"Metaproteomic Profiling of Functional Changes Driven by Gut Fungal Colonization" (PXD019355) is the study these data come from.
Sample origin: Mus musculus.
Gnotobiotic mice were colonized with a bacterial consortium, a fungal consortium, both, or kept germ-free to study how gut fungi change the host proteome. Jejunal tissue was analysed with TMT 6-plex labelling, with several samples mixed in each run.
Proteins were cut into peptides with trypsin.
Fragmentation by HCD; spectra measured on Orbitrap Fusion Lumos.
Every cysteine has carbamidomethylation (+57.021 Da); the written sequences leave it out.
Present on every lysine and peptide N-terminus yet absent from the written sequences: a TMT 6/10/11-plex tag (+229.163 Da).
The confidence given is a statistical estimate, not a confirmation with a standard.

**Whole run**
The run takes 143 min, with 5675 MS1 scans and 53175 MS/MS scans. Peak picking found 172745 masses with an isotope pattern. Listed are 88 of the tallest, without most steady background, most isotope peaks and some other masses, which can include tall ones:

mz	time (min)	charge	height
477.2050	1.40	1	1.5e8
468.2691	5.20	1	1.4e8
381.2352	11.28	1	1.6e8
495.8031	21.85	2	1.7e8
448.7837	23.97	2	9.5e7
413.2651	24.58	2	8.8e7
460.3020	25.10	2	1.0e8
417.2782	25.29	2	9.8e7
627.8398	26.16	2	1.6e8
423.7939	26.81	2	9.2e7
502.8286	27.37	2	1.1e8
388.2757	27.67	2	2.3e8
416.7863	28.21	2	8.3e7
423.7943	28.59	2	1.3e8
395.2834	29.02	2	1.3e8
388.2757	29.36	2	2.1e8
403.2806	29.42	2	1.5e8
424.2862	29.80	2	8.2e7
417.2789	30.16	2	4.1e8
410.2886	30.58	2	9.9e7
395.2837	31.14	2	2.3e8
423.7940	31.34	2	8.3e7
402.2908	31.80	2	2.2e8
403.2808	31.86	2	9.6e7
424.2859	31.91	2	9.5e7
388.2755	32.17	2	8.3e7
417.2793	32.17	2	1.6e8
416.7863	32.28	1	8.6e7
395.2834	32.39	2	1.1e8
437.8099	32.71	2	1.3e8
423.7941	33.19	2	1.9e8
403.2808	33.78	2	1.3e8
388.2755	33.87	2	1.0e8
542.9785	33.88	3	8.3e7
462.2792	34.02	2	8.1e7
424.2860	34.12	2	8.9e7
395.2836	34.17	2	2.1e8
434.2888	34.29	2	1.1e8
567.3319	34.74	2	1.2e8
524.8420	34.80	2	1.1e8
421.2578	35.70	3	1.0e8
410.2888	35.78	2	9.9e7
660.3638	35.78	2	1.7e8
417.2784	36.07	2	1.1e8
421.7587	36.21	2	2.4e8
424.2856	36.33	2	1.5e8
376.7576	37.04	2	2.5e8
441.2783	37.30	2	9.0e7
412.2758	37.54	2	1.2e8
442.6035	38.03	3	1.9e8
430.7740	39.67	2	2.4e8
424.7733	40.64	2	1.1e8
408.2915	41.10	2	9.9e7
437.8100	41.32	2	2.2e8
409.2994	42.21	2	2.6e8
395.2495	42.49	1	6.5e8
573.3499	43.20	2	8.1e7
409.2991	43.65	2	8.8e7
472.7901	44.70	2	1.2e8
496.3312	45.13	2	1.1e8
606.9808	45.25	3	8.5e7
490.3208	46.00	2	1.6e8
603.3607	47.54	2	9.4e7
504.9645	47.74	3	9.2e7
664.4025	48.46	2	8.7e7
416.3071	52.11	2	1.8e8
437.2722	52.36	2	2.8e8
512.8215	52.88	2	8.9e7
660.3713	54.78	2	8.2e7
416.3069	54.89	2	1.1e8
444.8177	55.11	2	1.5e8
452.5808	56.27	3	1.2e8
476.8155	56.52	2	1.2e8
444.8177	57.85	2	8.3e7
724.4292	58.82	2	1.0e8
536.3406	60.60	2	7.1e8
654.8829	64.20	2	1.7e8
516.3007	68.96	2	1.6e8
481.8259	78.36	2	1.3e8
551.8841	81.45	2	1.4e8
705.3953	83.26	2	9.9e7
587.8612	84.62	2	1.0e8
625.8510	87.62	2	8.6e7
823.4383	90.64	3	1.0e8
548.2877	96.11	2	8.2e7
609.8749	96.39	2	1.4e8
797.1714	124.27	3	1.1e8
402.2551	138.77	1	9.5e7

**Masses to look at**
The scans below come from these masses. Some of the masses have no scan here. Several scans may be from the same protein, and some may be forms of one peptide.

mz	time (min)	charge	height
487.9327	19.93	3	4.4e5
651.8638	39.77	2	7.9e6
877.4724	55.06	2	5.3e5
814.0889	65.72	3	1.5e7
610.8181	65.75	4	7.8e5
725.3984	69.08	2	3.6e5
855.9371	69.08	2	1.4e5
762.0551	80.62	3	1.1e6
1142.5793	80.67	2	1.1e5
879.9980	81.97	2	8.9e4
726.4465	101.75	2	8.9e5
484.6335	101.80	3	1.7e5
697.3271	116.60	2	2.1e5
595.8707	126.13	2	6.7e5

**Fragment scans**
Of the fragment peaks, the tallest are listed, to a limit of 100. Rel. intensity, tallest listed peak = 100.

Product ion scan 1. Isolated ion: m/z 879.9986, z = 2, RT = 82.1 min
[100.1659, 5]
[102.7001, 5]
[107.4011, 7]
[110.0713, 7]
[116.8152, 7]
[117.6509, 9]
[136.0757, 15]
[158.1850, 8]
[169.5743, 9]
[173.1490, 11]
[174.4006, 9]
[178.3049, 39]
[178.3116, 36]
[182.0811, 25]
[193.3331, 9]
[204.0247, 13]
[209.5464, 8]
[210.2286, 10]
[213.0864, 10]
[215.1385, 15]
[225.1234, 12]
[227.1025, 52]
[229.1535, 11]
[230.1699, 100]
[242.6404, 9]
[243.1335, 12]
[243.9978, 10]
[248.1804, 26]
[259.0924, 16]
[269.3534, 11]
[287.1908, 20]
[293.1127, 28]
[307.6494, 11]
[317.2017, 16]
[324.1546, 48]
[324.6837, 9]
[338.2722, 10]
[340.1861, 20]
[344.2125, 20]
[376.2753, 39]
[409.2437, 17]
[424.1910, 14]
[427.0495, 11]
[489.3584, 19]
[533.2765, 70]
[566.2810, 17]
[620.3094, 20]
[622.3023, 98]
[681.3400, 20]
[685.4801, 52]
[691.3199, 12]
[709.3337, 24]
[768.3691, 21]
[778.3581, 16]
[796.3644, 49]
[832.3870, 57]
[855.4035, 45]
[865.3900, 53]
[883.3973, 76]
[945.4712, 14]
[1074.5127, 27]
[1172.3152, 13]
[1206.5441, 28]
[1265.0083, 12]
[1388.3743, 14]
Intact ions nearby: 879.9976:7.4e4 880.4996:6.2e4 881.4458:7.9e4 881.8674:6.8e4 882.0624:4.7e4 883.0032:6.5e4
Sequences that fit:
- STDSPDLEPVLK (99%)
From: Kininogen-1 (Kng1, O08677)
Peaks accounted for: 230.1699 (whole tag); 317.2017 (b1); 340.1861 (int(LEP)); 376.2753 (y1); 489.3584 (y2); 533.2765 (b3); 620.3094 (b4); 685.4801 (y4); 832.3870 (b6); 945.4712 (b7); 1074.5127 (b8)

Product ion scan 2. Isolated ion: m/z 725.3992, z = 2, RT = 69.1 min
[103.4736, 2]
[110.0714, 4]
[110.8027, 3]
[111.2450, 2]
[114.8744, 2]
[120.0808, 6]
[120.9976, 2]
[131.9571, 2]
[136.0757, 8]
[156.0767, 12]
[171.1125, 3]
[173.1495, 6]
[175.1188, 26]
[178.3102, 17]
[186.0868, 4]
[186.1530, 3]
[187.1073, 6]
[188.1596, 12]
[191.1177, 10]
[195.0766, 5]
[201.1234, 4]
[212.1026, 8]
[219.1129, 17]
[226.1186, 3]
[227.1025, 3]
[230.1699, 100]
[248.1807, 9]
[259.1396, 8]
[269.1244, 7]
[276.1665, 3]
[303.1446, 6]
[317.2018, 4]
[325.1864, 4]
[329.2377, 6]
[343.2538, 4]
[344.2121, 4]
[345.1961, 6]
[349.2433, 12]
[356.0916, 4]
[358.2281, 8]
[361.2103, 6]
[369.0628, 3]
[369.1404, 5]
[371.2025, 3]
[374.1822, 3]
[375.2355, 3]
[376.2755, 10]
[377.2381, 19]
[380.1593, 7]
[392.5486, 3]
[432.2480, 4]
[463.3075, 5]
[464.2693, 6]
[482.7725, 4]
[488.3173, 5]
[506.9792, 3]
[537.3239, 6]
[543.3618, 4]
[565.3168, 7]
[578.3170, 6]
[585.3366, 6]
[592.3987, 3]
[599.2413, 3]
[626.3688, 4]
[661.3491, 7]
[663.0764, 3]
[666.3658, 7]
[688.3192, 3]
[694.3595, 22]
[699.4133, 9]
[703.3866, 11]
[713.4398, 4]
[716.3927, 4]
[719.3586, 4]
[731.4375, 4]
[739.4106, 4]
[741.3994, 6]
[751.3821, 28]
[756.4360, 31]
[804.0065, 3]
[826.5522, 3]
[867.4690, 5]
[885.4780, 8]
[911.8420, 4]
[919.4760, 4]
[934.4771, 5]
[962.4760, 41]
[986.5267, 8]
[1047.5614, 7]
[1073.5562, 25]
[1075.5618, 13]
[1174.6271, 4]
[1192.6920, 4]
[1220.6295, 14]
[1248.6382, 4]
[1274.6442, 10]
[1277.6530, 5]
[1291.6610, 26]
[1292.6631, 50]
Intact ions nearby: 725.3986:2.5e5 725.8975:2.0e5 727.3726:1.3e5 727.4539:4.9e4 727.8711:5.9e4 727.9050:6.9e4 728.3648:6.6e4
Sequences that fit:
- FSTEGPNLVTR (99%)
From: Albumin (Alb, P07724)
Peaks accounted for: 120.0808 (imm F); 175.1188 (y1); 230.1699 (whole tag); 259.1396 (y2-NH3); 269.1244 (int(GPN)); 276.1665 (y2); 325.1864 (int(PNL)); 349.2433 (a1); 375.2355 (y3); 377.2381 (b1); 464.2693 (b2); 488.3173 (y4); 537.3239 (a3); 565.3168 (b3); 585.3366 (y5-NH3); 666.3658 (a4); 694.3595 (b4); 699.4133 (y6); 716.3927 (prec-H2O++); 739.4106 (y7-NH3); 751.3821 (b5); 756.4360 (y7); 867.4690 (y8-H2O); 885.4780 (y8); 934.4771 (a7); 962.4760 (b7); 986.5267 (y9); 1047.5614 (a8); 1073.5562 (y10); 1075.5618 (b8); 1174.6271 (b9)

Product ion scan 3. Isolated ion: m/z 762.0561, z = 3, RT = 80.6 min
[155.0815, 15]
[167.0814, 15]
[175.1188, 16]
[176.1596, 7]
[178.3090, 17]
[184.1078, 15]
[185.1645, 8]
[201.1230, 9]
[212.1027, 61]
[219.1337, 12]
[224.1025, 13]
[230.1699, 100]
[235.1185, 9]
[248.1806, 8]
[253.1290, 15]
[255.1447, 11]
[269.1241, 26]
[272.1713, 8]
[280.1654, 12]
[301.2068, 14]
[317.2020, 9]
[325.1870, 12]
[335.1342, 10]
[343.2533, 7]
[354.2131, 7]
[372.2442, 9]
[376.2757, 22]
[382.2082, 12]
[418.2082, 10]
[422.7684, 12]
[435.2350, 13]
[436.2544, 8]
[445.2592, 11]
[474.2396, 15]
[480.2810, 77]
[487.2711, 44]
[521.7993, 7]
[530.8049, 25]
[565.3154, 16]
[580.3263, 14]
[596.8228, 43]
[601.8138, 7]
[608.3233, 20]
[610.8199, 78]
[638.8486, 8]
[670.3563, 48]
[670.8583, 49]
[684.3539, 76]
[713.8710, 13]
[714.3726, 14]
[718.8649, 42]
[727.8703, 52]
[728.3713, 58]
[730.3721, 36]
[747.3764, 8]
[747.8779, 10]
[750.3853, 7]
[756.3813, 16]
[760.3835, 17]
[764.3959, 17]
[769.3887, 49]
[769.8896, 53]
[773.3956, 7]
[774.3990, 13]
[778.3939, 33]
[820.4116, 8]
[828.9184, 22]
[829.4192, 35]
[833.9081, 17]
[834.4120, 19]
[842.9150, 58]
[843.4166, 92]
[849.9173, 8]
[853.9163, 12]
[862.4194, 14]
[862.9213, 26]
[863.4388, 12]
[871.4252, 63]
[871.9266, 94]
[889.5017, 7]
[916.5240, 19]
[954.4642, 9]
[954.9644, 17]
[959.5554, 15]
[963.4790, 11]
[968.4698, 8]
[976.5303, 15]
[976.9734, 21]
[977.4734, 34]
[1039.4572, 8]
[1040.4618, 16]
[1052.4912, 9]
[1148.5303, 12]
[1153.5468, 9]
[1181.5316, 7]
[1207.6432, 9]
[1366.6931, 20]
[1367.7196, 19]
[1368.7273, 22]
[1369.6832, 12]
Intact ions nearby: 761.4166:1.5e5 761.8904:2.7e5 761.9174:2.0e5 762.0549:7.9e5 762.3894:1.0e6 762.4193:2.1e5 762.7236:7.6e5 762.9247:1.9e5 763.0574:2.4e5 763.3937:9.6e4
Sequences that fit:
- AADKDTCFSTEGPNLVT (99%)
From: Albumin (Alb, P07724)
Peaks accounted for: 201.1230 (y2-H2O); 219.1337 (y2); 230.1699 (whole tag); 269.1241 (int(GPN)); 301.2068 (b1); 325.1870 (int(PNL)); 372.2442 (b2); 382.2082 (int(GPNL)); 422.7684 (b4++); 480.2810 (b5++); 487.2711 (b3); 521.7993 (b6-H2O++); 530.8049 (b6++); 601.8138 (b7-H2O++); 610.8199 (b7++); 684.3539 (b8++); 718.8649 (b9-H2O++); 727.8703 (b9++); 728.3713 (b9++ isotope); 756.3813 (prec-NH3+++); 769.3887 (b10-H2O++); 769.8896 (b10-H2O++ isotope); 778.3939 (b10++); 833.9081 (b11-H2O++); 834.4120 (b11-H2O++ isotope); 842.9150 (b11++); 843.4166 (b11++ isotope); 862.4194 (b12-H2O++); 862.9213 (b12-H2O++ isotope); 871.4252 (b12++); 871.9266 (b12++ isotope); 959.5554 (b5); 976.9734 (b14++); 977.4734 (b14++ isotope)

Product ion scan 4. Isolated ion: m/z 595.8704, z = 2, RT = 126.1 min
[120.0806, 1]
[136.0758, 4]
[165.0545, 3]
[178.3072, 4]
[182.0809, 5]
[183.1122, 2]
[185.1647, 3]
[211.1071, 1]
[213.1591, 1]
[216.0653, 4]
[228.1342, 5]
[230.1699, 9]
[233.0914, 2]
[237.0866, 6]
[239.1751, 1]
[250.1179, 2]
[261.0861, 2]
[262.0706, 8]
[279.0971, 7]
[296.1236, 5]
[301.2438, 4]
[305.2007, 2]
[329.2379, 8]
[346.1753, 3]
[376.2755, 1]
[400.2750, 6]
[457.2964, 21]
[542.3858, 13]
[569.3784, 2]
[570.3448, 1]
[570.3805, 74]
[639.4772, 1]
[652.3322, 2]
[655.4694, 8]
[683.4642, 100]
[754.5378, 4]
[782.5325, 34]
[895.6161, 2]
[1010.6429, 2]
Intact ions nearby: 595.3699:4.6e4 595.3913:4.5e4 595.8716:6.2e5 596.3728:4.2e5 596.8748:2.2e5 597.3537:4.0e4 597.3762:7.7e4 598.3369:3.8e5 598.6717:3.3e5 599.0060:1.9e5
Sequences that fit:
- VAGLLVLNY (99%)
From: Carbamoyl-phosphate synthase [ammonia], mitochondrial (Cps1, Q8C196)
Peaks accounted for: 136.0758 (imm Y); 182.0809 (y1); 185.1647 (int(LV-CO)); 213.1591 (int(LV)); 228.1342 (int(LN)); 230.1699 (whole tag); 279.0971 (y2-NH3); 296.1236 (y2); 301.2438 (a1); 329.2379 (b1); 400.2750 (b2); 457.2964 (b3); 542.3858 (a4); 570.3805 (b4); 655.4694 (a5); 683.4642 (b5); 754.5378 (a6); 782.5325 (b6); 895.6161 (b7)

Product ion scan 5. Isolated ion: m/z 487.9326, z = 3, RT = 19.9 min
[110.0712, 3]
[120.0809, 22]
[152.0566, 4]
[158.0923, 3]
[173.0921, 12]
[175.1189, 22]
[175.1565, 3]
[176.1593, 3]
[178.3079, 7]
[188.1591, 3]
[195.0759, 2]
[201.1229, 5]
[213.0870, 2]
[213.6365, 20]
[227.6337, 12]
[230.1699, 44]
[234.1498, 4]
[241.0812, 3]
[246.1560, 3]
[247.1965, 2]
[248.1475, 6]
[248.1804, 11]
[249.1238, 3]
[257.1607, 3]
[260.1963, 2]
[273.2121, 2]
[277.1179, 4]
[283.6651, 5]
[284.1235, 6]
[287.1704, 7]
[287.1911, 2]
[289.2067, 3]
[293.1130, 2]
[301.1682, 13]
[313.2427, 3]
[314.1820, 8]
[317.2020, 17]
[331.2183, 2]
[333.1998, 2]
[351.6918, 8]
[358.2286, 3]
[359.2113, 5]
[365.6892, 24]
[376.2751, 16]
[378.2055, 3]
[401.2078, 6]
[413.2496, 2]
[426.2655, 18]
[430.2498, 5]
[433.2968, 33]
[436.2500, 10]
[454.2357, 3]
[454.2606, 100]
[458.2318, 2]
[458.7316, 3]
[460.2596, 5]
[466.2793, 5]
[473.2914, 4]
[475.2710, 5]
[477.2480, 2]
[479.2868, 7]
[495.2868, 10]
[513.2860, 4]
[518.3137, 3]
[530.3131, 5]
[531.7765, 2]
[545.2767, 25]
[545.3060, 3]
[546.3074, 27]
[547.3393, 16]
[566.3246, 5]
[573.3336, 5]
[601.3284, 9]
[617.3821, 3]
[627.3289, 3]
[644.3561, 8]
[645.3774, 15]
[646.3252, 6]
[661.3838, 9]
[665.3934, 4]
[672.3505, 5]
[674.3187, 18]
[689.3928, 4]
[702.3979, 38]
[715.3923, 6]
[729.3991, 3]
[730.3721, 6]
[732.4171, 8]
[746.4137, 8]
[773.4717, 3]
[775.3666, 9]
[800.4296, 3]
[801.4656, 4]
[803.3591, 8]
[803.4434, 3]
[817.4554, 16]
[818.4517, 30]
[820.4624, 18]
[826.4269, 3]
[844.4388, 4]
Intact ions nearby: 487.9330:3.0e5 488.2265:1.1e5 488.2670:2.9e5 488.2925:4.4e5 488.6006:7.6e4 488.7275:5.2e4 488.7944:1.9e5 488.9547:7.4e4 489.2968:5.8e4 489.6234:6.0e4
Sequences that fit:
- SHFEANNGK (99%)
From: Leucine--tRNA ligase, cytoplasmic (Lars1, Q8BMJ2)
Peaks accounted for: 110.0712 (imm H); 120.0809 (imm F); 227.6337 (b2++); 230.1699 (whole tag); 289.2067 (a1); 301.1682 (b3++); 317.2020 (b1); 365.6892 (b4++); 376.2751 (y1); 401.2078 (b5++); 426.2655 (a2); 433.2968 (y2); 436.2500 (b2-H2O); 454.2606 (b2); 458.2318 (b6++); 530.3131 (y3-NH3); 547.3393 (y3); 573.3336 (a3); 601.3284 (b3); 644.3561 (y4-NH3); 661.3838 (y4); 715.3923 (y5-NH3); 730.3721 (b4); 732.4171 (y5); 844.4388 (y6-NH3)

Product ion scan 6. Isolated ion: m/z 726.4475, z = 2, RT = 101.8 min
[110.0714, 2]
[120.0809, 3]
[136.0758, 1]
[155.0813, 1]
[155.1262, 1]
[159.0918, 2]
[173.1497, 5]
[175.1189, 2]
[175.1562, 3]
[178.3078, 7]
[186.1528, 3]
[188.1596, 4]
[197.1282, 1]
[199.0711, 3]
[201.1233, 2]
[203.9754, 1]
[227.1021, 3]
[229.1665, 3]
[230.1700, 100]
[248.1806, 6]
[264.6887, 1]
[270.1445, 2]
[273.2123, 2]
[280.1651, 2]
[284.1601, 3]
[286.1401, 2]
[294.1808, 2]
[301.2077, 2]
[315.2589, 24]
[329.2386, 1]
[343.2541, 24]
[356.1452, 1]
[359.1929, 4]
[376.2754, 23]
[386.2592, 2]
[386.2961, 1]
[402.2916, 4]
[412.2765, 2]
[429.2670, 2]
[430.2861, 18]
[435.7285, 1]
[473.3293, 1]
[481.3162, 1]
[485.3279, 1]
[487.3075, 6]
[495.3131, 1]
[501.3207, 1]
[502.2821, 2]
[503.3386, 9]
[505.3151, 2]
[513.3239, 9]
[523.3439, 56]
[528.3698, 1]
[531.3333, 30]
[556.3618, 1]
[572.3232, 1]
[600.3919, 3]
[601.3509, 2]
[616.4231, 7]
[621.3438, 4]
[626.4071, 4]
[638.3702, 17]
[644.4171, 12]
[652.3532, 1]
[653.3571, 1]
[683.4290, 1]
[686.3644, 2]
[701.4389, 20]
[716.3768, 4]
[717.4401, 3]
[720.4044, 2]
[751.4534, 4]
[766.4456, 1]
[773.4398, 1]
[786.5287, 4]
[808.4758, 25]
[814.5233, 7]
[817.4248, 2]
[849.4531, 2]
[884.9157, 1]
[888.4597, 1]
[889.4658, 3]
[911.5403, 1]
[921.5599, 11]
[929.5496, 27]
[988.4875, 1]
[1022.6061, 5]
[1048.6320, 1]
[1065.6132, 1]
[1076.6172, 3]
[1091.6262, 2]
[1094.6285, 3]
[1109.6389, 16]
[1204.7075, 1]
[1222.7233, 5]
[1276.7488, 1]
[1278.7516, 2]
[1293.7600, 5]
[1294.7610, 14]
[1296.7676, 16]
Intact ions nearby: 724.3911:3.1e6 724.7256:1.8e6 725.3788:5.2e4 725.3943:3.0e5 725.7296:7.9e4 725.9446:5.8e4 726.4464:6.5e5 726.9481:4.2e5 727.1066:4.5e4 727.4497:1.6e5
Sequences that fit:
- ISTIGIDFK (99%)
From: Ras-related protein Rab-10 (Rab10, P61027) (or a close relative)
Peaks accounted for: 120.0809 (imm F); 230.1700 (whole tag); 286.1401 (int(GID)); 315.2589 (a1); 343.2541 (b1); 359.1929 (int(STIG)); 376.2754 (y1); 402.2916 (a2); 412.2765 (b2-H2O); 430.2861 (b2); 503.3386 (a3); 513.3239 (b3-H2O); 523.3439 (y2); 531.3333 (b3); 616.4231 (a4); 621.3438 (y3-NH3); 626.4071 (b4-H2O); 638.3702 (y3); 644.4171 (b4); 683.4290 (b5-H2O); 701.4389 (b5); 717.4401 (prec-H2O++); 751.4534 (y4); 786.5287 (a6); 808.4758 (y5); 814.5233 (b6); 911.5403 (b7-H2O); 921.5599 (y6); 929.5496 (b7); 1022.6061 (y7); 1076.6172 (b8); 1091.6262 (y8-H2O); 1109.6389 (y8)

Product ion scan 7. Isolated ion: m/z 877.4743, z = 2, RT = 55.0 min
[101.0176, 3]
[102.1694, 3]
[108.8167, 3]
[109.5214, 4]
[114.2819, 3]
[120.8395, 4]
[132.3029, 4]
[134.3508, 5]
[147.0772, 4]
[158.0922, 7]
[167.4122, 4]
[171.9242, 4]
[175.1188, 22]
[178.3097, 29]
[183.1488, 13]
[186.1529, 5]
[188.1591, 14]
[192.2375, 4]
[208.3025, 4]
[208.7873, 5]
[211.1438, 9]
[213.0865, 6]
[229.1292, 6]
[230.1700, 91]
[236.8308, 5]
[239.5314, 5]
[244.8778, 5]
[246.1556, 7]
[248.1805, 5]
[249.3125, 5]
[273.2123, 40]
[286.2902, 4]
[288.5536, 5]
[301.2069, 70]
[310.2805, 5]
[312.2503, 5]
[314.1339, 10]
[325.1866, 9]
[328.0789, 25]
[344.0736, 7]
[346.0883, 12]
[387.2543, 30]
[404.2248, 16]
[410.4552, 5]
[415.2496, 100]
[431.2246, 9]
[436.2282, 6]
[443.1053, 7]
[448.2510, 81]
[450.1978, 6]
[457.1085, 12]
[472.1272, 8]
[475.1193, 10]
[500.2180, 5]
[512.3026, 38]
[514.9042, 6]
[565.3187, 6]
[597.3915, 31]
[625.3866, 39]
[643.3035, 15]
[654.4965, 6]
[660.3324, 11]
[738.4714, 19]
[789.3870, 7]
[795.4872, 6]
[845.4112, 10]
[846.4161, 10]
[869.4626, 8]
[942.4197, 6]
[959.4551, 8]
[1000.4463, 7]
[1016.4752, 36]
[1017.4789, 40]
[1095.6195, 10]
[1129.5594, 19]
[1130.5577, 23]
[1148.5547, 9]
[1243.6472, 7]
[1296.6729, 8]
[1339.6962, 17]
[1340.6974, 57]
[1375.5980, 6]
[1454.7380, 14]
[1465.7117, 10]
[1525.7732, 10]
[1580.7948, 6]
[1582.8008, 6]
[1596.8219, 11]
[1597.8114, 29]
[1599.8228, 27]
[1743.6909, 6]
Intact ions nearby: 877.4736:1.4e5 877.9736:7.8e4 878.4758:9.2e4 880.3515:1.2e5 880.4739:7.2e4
Sequences that fit:
- ANPIIGNGGAPDTTAR (99%)
From: Carbamoyl-phosphate synthase [ammonia], mitochondrial (Cps1, Q8C196)
Peaks accounted for: 158.0922 (y1-NH3); 175.1188 (y1); 183.1488 (int(PI-CO)); 211.1438 (int(PI)); 213.0865 (int(PD)); 229.1292 (y2-NH3); 230.1700 (whole tag); 246.1556 (y2); 273.2123 (a1); 301.2069 (b1); 314.1339 (int(PDT)); 325.1866 (int(NPI)); 387.2543 (a2); 415.2496 (b2); 431.2246 (y4-NH3); 448.2510 (y4); 512.3026 (b3); 597.3915 (a4); 625.3866 (b4); 643.3035 (y6-NH3); 660.3324 (y6); 738.4714 (b5); 795.4872 (b6); 845.4112 (y9); 846.4161 (y9 isotope); 942.4197 (y10-NH3); 959.4551 (y10); 1016.4752 (y11); 1017.4789 (y11 isotope); 1129.5594 (y12); 1130.5577 (y12 isotope); 1339.6962 (y14)

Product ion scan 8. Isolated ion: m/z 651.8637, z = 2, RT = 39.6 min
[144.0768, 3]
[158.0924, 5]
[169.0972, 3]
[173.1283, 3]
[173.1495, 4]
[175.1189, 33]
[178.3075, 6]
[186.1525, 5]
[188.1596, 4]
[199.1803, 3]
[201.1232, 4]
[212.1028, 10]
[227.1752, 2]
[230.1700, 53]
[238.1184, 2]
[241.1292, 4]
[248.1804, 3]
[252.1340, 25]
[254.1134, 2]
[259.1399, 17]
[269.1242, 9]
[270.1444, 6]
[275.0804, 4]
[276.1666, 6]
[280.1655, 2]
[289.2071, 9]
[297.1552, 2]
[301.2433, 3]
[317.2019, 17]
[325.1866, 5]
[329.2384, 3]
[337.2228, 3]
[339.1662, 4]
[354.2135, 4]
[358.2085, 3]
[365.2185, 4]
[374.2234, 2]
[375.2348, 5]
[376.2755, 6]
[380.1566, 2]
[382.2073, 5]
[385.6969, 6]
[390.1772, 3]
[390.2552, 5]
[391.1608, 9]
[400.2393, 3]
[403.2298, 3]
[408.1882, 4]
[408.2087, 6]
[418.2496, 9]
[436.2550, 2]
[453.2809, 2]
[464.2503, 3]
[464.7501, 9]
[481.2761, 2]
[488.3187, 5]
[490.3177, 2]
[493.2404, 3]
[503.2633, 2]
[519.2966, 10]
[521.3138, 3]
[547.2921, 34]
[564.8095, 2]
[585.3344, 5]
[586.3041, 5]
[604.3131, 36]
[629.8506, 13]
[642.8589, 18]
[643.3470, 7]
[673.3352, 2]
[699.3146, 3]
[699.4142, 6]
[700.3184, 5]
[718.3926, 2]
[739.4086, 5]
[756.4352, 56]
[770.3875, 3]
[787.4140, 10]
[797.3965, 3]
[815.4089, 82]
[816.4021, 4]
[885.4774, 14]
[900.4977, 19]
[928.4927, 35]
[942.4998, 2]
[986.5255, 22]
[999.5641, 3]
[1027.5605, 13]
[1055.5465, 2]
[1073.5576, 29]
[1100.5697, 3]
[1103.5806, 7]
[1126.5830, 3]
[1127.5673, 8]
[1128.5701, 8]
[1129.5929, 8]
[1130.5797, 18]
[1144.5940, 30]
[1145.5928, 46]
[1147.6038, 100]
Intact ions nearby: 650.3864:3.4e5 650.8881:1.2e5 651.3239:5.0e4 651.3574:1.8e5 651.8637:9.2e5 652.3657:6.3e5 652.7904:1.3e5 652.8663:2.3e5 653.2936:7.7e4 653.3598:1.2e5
Relative to scan 2, the neutral mass is about 147.07 Da lighter. Recurring here: scan 2's y1, y2, y3, y4, y6, y7, y8 and y9. Shifted by that mass: that scan's b2 to 317.2019 (b1 here), b3 to 418.2496 (b2 here), b4 to 547.2921 (b3 here), b5 to 604.3131 (b4 here), b7 to 815.4089 (b6 here).
Sequences that fit:
- STEGPNLVTR (99%)
From: Albumin (Alb, P07724)
Peaks accounted for: 158.0924 (y1-NH3); 173.1283 (int(VT-CO)); 175.1189 (y1); 201.1232 (int(VT)); 212.1028 (int(PN)); 230.1700 (whole tag); 259.1399 (y2-NH3); 269.1242 (int(GPN)); 276.1666 (y2); 289.2071 (a1); 317.2019 (b1); 325.1866 (int(PNL)); 358.2085 (y3-NH3); 375.2348 (y3); 382.2073 (int(GPNL)); 390.2552 (a2); 400.2393 (b2-H2O); 418.2496 (b2); 488.3187 (y4); 519.2966 (a3); 547.2921 (b3); 585.3344 (y5-NH3); 586.3041 (b4-H2O); 604.3131 (b4); 642.8589 (prec-H2O++); 643.3470 (prec-NH3++); 699.4142 (y6); 739.4086 (y7-NH3); 756.4352 (y7); 787.4140 (a6); 797.3965 (b6-H2O); 815.4089 (b6); 885.4774 (y8); 900.4977 (a7); 928.4927 (b7); 986.5255 (y9); 999.5641 (a8); 1027.5605 (b8)

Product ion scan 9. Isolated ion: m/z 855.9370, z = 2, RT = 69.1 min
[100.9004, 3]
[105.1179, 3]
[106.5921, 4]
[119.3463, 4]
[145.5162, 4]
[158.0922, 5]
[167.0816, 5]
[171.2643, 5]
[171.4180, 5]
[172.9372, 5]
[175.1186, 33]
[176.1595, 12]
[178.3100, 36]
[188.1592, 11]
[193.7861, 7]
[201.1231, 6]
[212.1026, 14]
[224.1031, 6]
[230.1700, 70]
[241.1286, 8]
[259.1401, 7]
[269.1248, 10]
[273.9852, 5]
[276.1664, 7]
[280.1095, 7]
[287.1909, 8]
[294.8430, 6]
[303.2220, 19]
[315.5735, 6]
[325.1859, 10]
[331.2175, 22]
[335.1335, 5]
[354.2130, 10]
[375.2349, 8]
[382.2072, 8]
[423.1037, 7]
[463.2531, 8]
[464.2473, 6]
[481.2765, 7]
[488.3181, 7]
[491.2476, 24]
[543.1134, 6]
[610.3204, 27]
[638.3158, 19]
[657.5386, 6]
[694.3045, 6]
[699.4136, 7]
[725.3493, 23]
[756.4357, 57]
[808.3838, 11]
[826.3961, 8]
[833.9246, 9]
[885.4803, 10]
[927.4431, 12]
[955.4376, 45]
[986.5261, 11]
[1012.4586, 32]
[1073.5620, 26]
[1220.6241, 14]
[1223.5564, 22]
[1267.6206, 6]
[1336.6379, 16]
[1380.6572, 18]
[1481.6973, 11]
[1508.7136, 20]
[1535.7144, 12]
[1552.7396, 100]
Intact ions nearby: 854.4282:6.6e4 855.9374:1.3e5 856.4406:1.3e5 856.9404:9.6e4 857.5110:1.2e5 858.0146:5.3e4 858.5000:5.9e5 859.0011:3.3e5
Against scan 2, the neutral mass is about 261.08 Da heavier. The two peak together, so the shorter may have broken off the longer in the ion source. Recurring here: that scan's y2, y3, y4, y6, y7, y8, y9 and y10. Moved by the same mass: that scan's b1 to 638.3158 (b3 here), b2 to 725.3493 (b4 here), b3 to 826.3961 (b5 here), b4 to 955.4376 (b6 here), b5 to 1012.4586 (b7 here).
Sequences that fit:
- TCFSTEGPNLVTR (99%)
From: Albumin (Alb, P07724)
Peaks accounted for: 158.0922 (y1-NH3); 175.1186 (y1); 201.1231 (int(VT)); 212.1026 (int(PN)); 230.1700 (whole tag); 259.1401 (y2-NH3); 269.1248 (int(GPN)); 276.1664 (y2); 303.2220 (a1); 325.1859 (int(PNL)); 331.2175 (b1); 375.2349 (y3); 382.2072 (int(GPNL)); 463.2531 (a2); 488.3181 (y4); 491.2476 (b2); 610.3204 (a3); 638.3158 (b3); 699.4136 (y6); 725.3493 (b4); 756.4357 (y7); 808.3838 (b5-H2O); 826.3961 (b5); 885.4803 (y8); 927.4431 (a6); 955.4376 (b6); 986.5261 (y9); 1012.4586 (b7); 1073.5620 (y10); 1220.6241 (y11); 1223.5564 (b9); 1336.6379 (b10); 1380.6572 (y12)

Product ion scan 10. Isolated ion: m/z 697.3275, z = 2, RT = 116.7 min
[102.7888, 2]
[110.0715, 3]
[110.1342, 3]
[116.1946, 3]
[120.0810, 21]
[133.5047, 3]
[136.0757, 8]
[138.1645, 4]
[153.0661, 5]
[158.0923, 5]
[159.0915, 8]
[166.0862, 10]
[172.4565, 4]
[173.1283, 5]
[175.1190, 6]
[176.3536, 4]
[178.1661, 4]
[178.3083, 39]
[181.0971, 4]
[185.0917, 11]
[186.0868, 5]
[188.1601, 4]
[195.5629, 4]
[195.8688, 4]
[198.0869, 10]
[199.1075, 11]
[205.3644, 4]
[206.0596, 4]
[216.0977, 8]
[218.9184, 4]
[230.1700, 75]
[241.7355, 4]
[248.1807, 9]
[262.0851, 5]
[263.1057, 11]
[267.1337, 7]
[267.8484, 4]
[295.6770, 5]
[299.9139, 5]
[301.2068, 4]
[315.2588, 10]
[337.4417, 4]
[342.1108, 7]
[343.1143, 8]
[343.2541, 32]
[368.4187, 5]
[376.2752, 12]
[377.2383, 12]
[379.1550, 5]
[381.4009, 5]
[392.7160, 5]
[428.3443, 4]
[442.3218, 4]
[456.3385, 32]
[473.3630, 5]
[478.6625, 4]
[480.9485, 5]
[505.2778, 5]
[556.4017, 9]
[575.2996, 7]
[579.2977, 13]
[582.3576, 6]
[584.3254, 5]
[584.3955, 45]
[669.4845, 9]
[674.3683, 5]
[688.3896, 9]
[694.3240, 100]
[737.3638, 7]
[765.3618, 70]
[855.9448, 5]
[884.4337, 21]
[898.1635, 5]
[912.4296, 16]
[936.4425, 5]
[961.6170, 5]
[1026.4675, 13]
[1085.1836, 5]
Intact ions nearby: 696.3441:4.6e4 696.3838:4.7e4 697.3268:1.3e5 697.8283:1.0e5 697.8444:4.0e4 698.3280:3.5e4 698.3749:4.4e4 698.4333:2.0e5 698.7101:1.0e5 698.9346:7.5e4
Sequences that fit:
- FSDDAFNTTF (99%)
From: Ras-related protein Rab-10 (Rab10, P61027)
Peaks accounted for: 120.0810 (imm F); 166.0862 (y1); 230.1700 (whole tag); 267.1337 (y2); 377.2383 (b1); 579.2977 (b3); 694.3240 (b4); 737.3638 (a5); 765.3618 (b5); 884.4337 (a6); 912.4296 (b6); 1026.4675 (b7)

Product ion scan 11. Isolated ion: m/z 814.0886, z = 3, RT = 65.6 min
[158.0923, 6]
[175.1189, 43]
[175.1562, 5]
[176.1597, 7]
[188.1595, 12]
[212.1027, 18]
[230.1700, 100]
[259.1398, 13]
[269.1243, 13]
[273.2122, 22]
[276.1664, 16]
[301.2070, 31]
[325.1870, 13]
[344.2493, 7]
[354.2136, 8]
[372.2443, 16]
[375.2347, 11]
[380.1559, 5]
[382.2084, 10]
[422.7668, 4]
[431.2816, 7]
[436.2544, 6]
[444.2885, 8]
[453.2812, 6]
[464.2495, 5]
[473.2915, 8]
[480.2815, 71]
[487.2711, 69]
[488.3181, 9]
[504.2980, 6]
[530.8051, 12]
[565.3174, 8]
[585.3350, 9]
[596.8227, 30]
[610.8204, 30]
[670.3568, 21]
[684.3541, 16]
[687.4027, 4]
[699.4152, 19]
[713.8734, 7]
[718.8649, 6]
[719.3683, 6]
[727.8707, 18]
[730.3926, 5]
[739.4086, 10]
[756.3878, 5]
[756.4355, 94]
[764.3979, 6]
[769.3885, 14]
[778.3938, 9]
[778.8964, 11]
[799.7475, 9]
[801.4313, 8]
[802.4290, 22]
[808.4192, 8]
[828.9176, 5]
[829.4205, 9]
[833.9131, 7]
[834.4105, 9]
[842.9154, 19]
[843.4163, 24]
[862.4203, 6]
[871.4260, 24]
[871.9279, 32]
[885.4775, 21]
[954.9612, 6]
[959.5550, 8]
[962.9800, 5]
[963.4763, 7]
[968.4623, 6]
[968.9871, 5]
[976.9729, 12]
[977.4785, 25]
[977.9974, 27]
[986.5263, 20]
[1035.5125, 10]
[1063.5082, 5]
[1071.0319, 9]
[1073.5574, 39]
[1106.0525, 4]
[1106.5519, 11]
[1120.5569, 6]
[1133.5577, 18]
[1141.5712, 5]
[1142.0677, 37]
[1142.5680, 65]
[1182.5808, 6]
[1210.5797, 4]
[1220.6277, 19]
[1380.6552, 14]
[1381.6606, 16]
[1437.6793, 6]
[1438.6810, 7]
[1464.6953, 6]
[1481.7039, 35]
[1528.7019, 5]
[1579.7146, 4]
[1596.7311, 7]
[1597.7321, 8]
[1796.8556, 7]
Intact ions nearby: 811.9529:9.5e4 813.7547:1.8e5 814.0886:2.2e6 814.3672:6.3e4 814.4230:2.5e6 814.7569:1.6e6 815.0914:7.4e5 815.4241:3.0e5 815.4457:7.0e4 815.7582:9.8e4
Relative to scan 3, the neutral mass is about 156.10 Da heavier. Shared peaks include that scan's b6++, b7++, b8++, b9++, b10++, b11++, b12++ and b14++. Shifted by that mass: scan 3's y2 to 375.2347 (y3 here).
Sequences that fit:
- AADKDTCFSTEGPNLVTR (99%)
From: Albumin (Alb, P07724)
Peaks accounted for: 158.0923 (y1-NH3); 175.1189 (y1); 212.1027 (int(PN)); 230.1700 (whole tag); 259.1398 (y2-NH3); 269.1243 (int(GPN)); 273.2122 (a1); 276.1664 (y2); 301.2070 (b1); 325.1870 (int(PNL)); 344.2493 (a2); 372.2443 (b2); 375.2347 (y3); 382.2084 (int(GPNL)); 422.7668 (b4++); 473.2915 (int(DK)); 480.2815 (b5++); 487.2711 (b3); 488.3181 (y4); 530.8051 (b6++); 585.3350 (y5-NH3); 610.8204 (b7++); 684.3541 (b8++); 699.4152 (y6); 718.8649 (b9-H2O++); 719.3683 (b9-H2O++ isotope); 727.8707 (b9++); 739.4086 (y7-NH3); 756.4355 (y7); 769.3885 (b10-H2O++); 778.3938 (b10++); 778.8964 (b10++ isotope); 808.4192 (prec-NH3+++); 833.9131 (b11-H2O++); 834.4105 (b11-H2O++ isotope); 842.9154 (b11++); 843.4163 (b11++ isotope); 862.4203 (b12-H2O++); 871.4260 (b12++); 871.9279 (b12++ isotope); 885.4775 (y8); 959.5550 (b5); 968.4623 (b14-NH3++); 968.9871 (y15-NH3++); 976.9729 (b14++); 977.4785 (b14++ isotope); 986.5263 (y9); 1073.5574 (y10); 1220.6277 (b7); 1380.6552 (y12); 1381.6606 (y12 isotope); 1481.7039 (y13); 1579.7146 (y14-NH3); 1596.7311 (y14); 1597.7321 (y14 isotope)

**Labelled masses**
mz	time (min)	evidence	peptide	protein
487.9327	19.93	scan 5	SHFEANNGK	Lars1
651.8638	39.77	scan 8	STEGPNLVTR	Alb
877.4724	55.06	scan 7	ANPIIGNGGAPDTTAR	Cps1
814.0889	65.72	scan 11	AADKDTCFSTEGPNLVTR	Alb
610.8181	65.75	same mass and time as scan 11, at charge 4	AADKDTCFSTEGPNLVTR	Alb
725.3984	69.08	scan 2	FSTEGPNLVTR	Alb
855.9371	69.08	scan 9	TCFSTEGPNLVTR	Alb
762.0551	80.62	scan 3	AADKDTCFSTEGPNLVT	Alb
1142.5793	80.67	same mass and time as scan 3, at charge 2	AADKDTCFSTEGPNLVT	Alb
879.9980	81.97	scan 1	STDSPDLEPVLK	Kng1
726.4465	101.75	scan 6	ISTIGIDFK	Rab10 (or a close relative)
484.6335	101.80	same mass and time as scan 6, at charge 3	ISTIGIDFK	Rab10 (or a close relative)
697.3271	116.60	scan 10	FSDDAFNTTF	Rab10
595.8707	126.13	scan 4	VAGLLVLNY	Cps1

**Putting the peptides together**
- Scans 2, 3, 8, 9 and 11: 5 peptides of Albumin (Alb, P07724). These scans cover residues 585-602 of its 608 residues.
- Scans 4 and 7: 2 peptides of Carbamoyl-phosphate synthase [ammonia], mitochondrial (Cps1, Q8C196). These scans cover residues 97-112 and 128-136 of its 1500 residues.
- Scans 6 and 10: 2 peptides of Ras-related protein Rab-10 (Rab10, P61027). These scans cover residues 29-47 of its 200 residues. 1 of the peptides could also come from a close relative.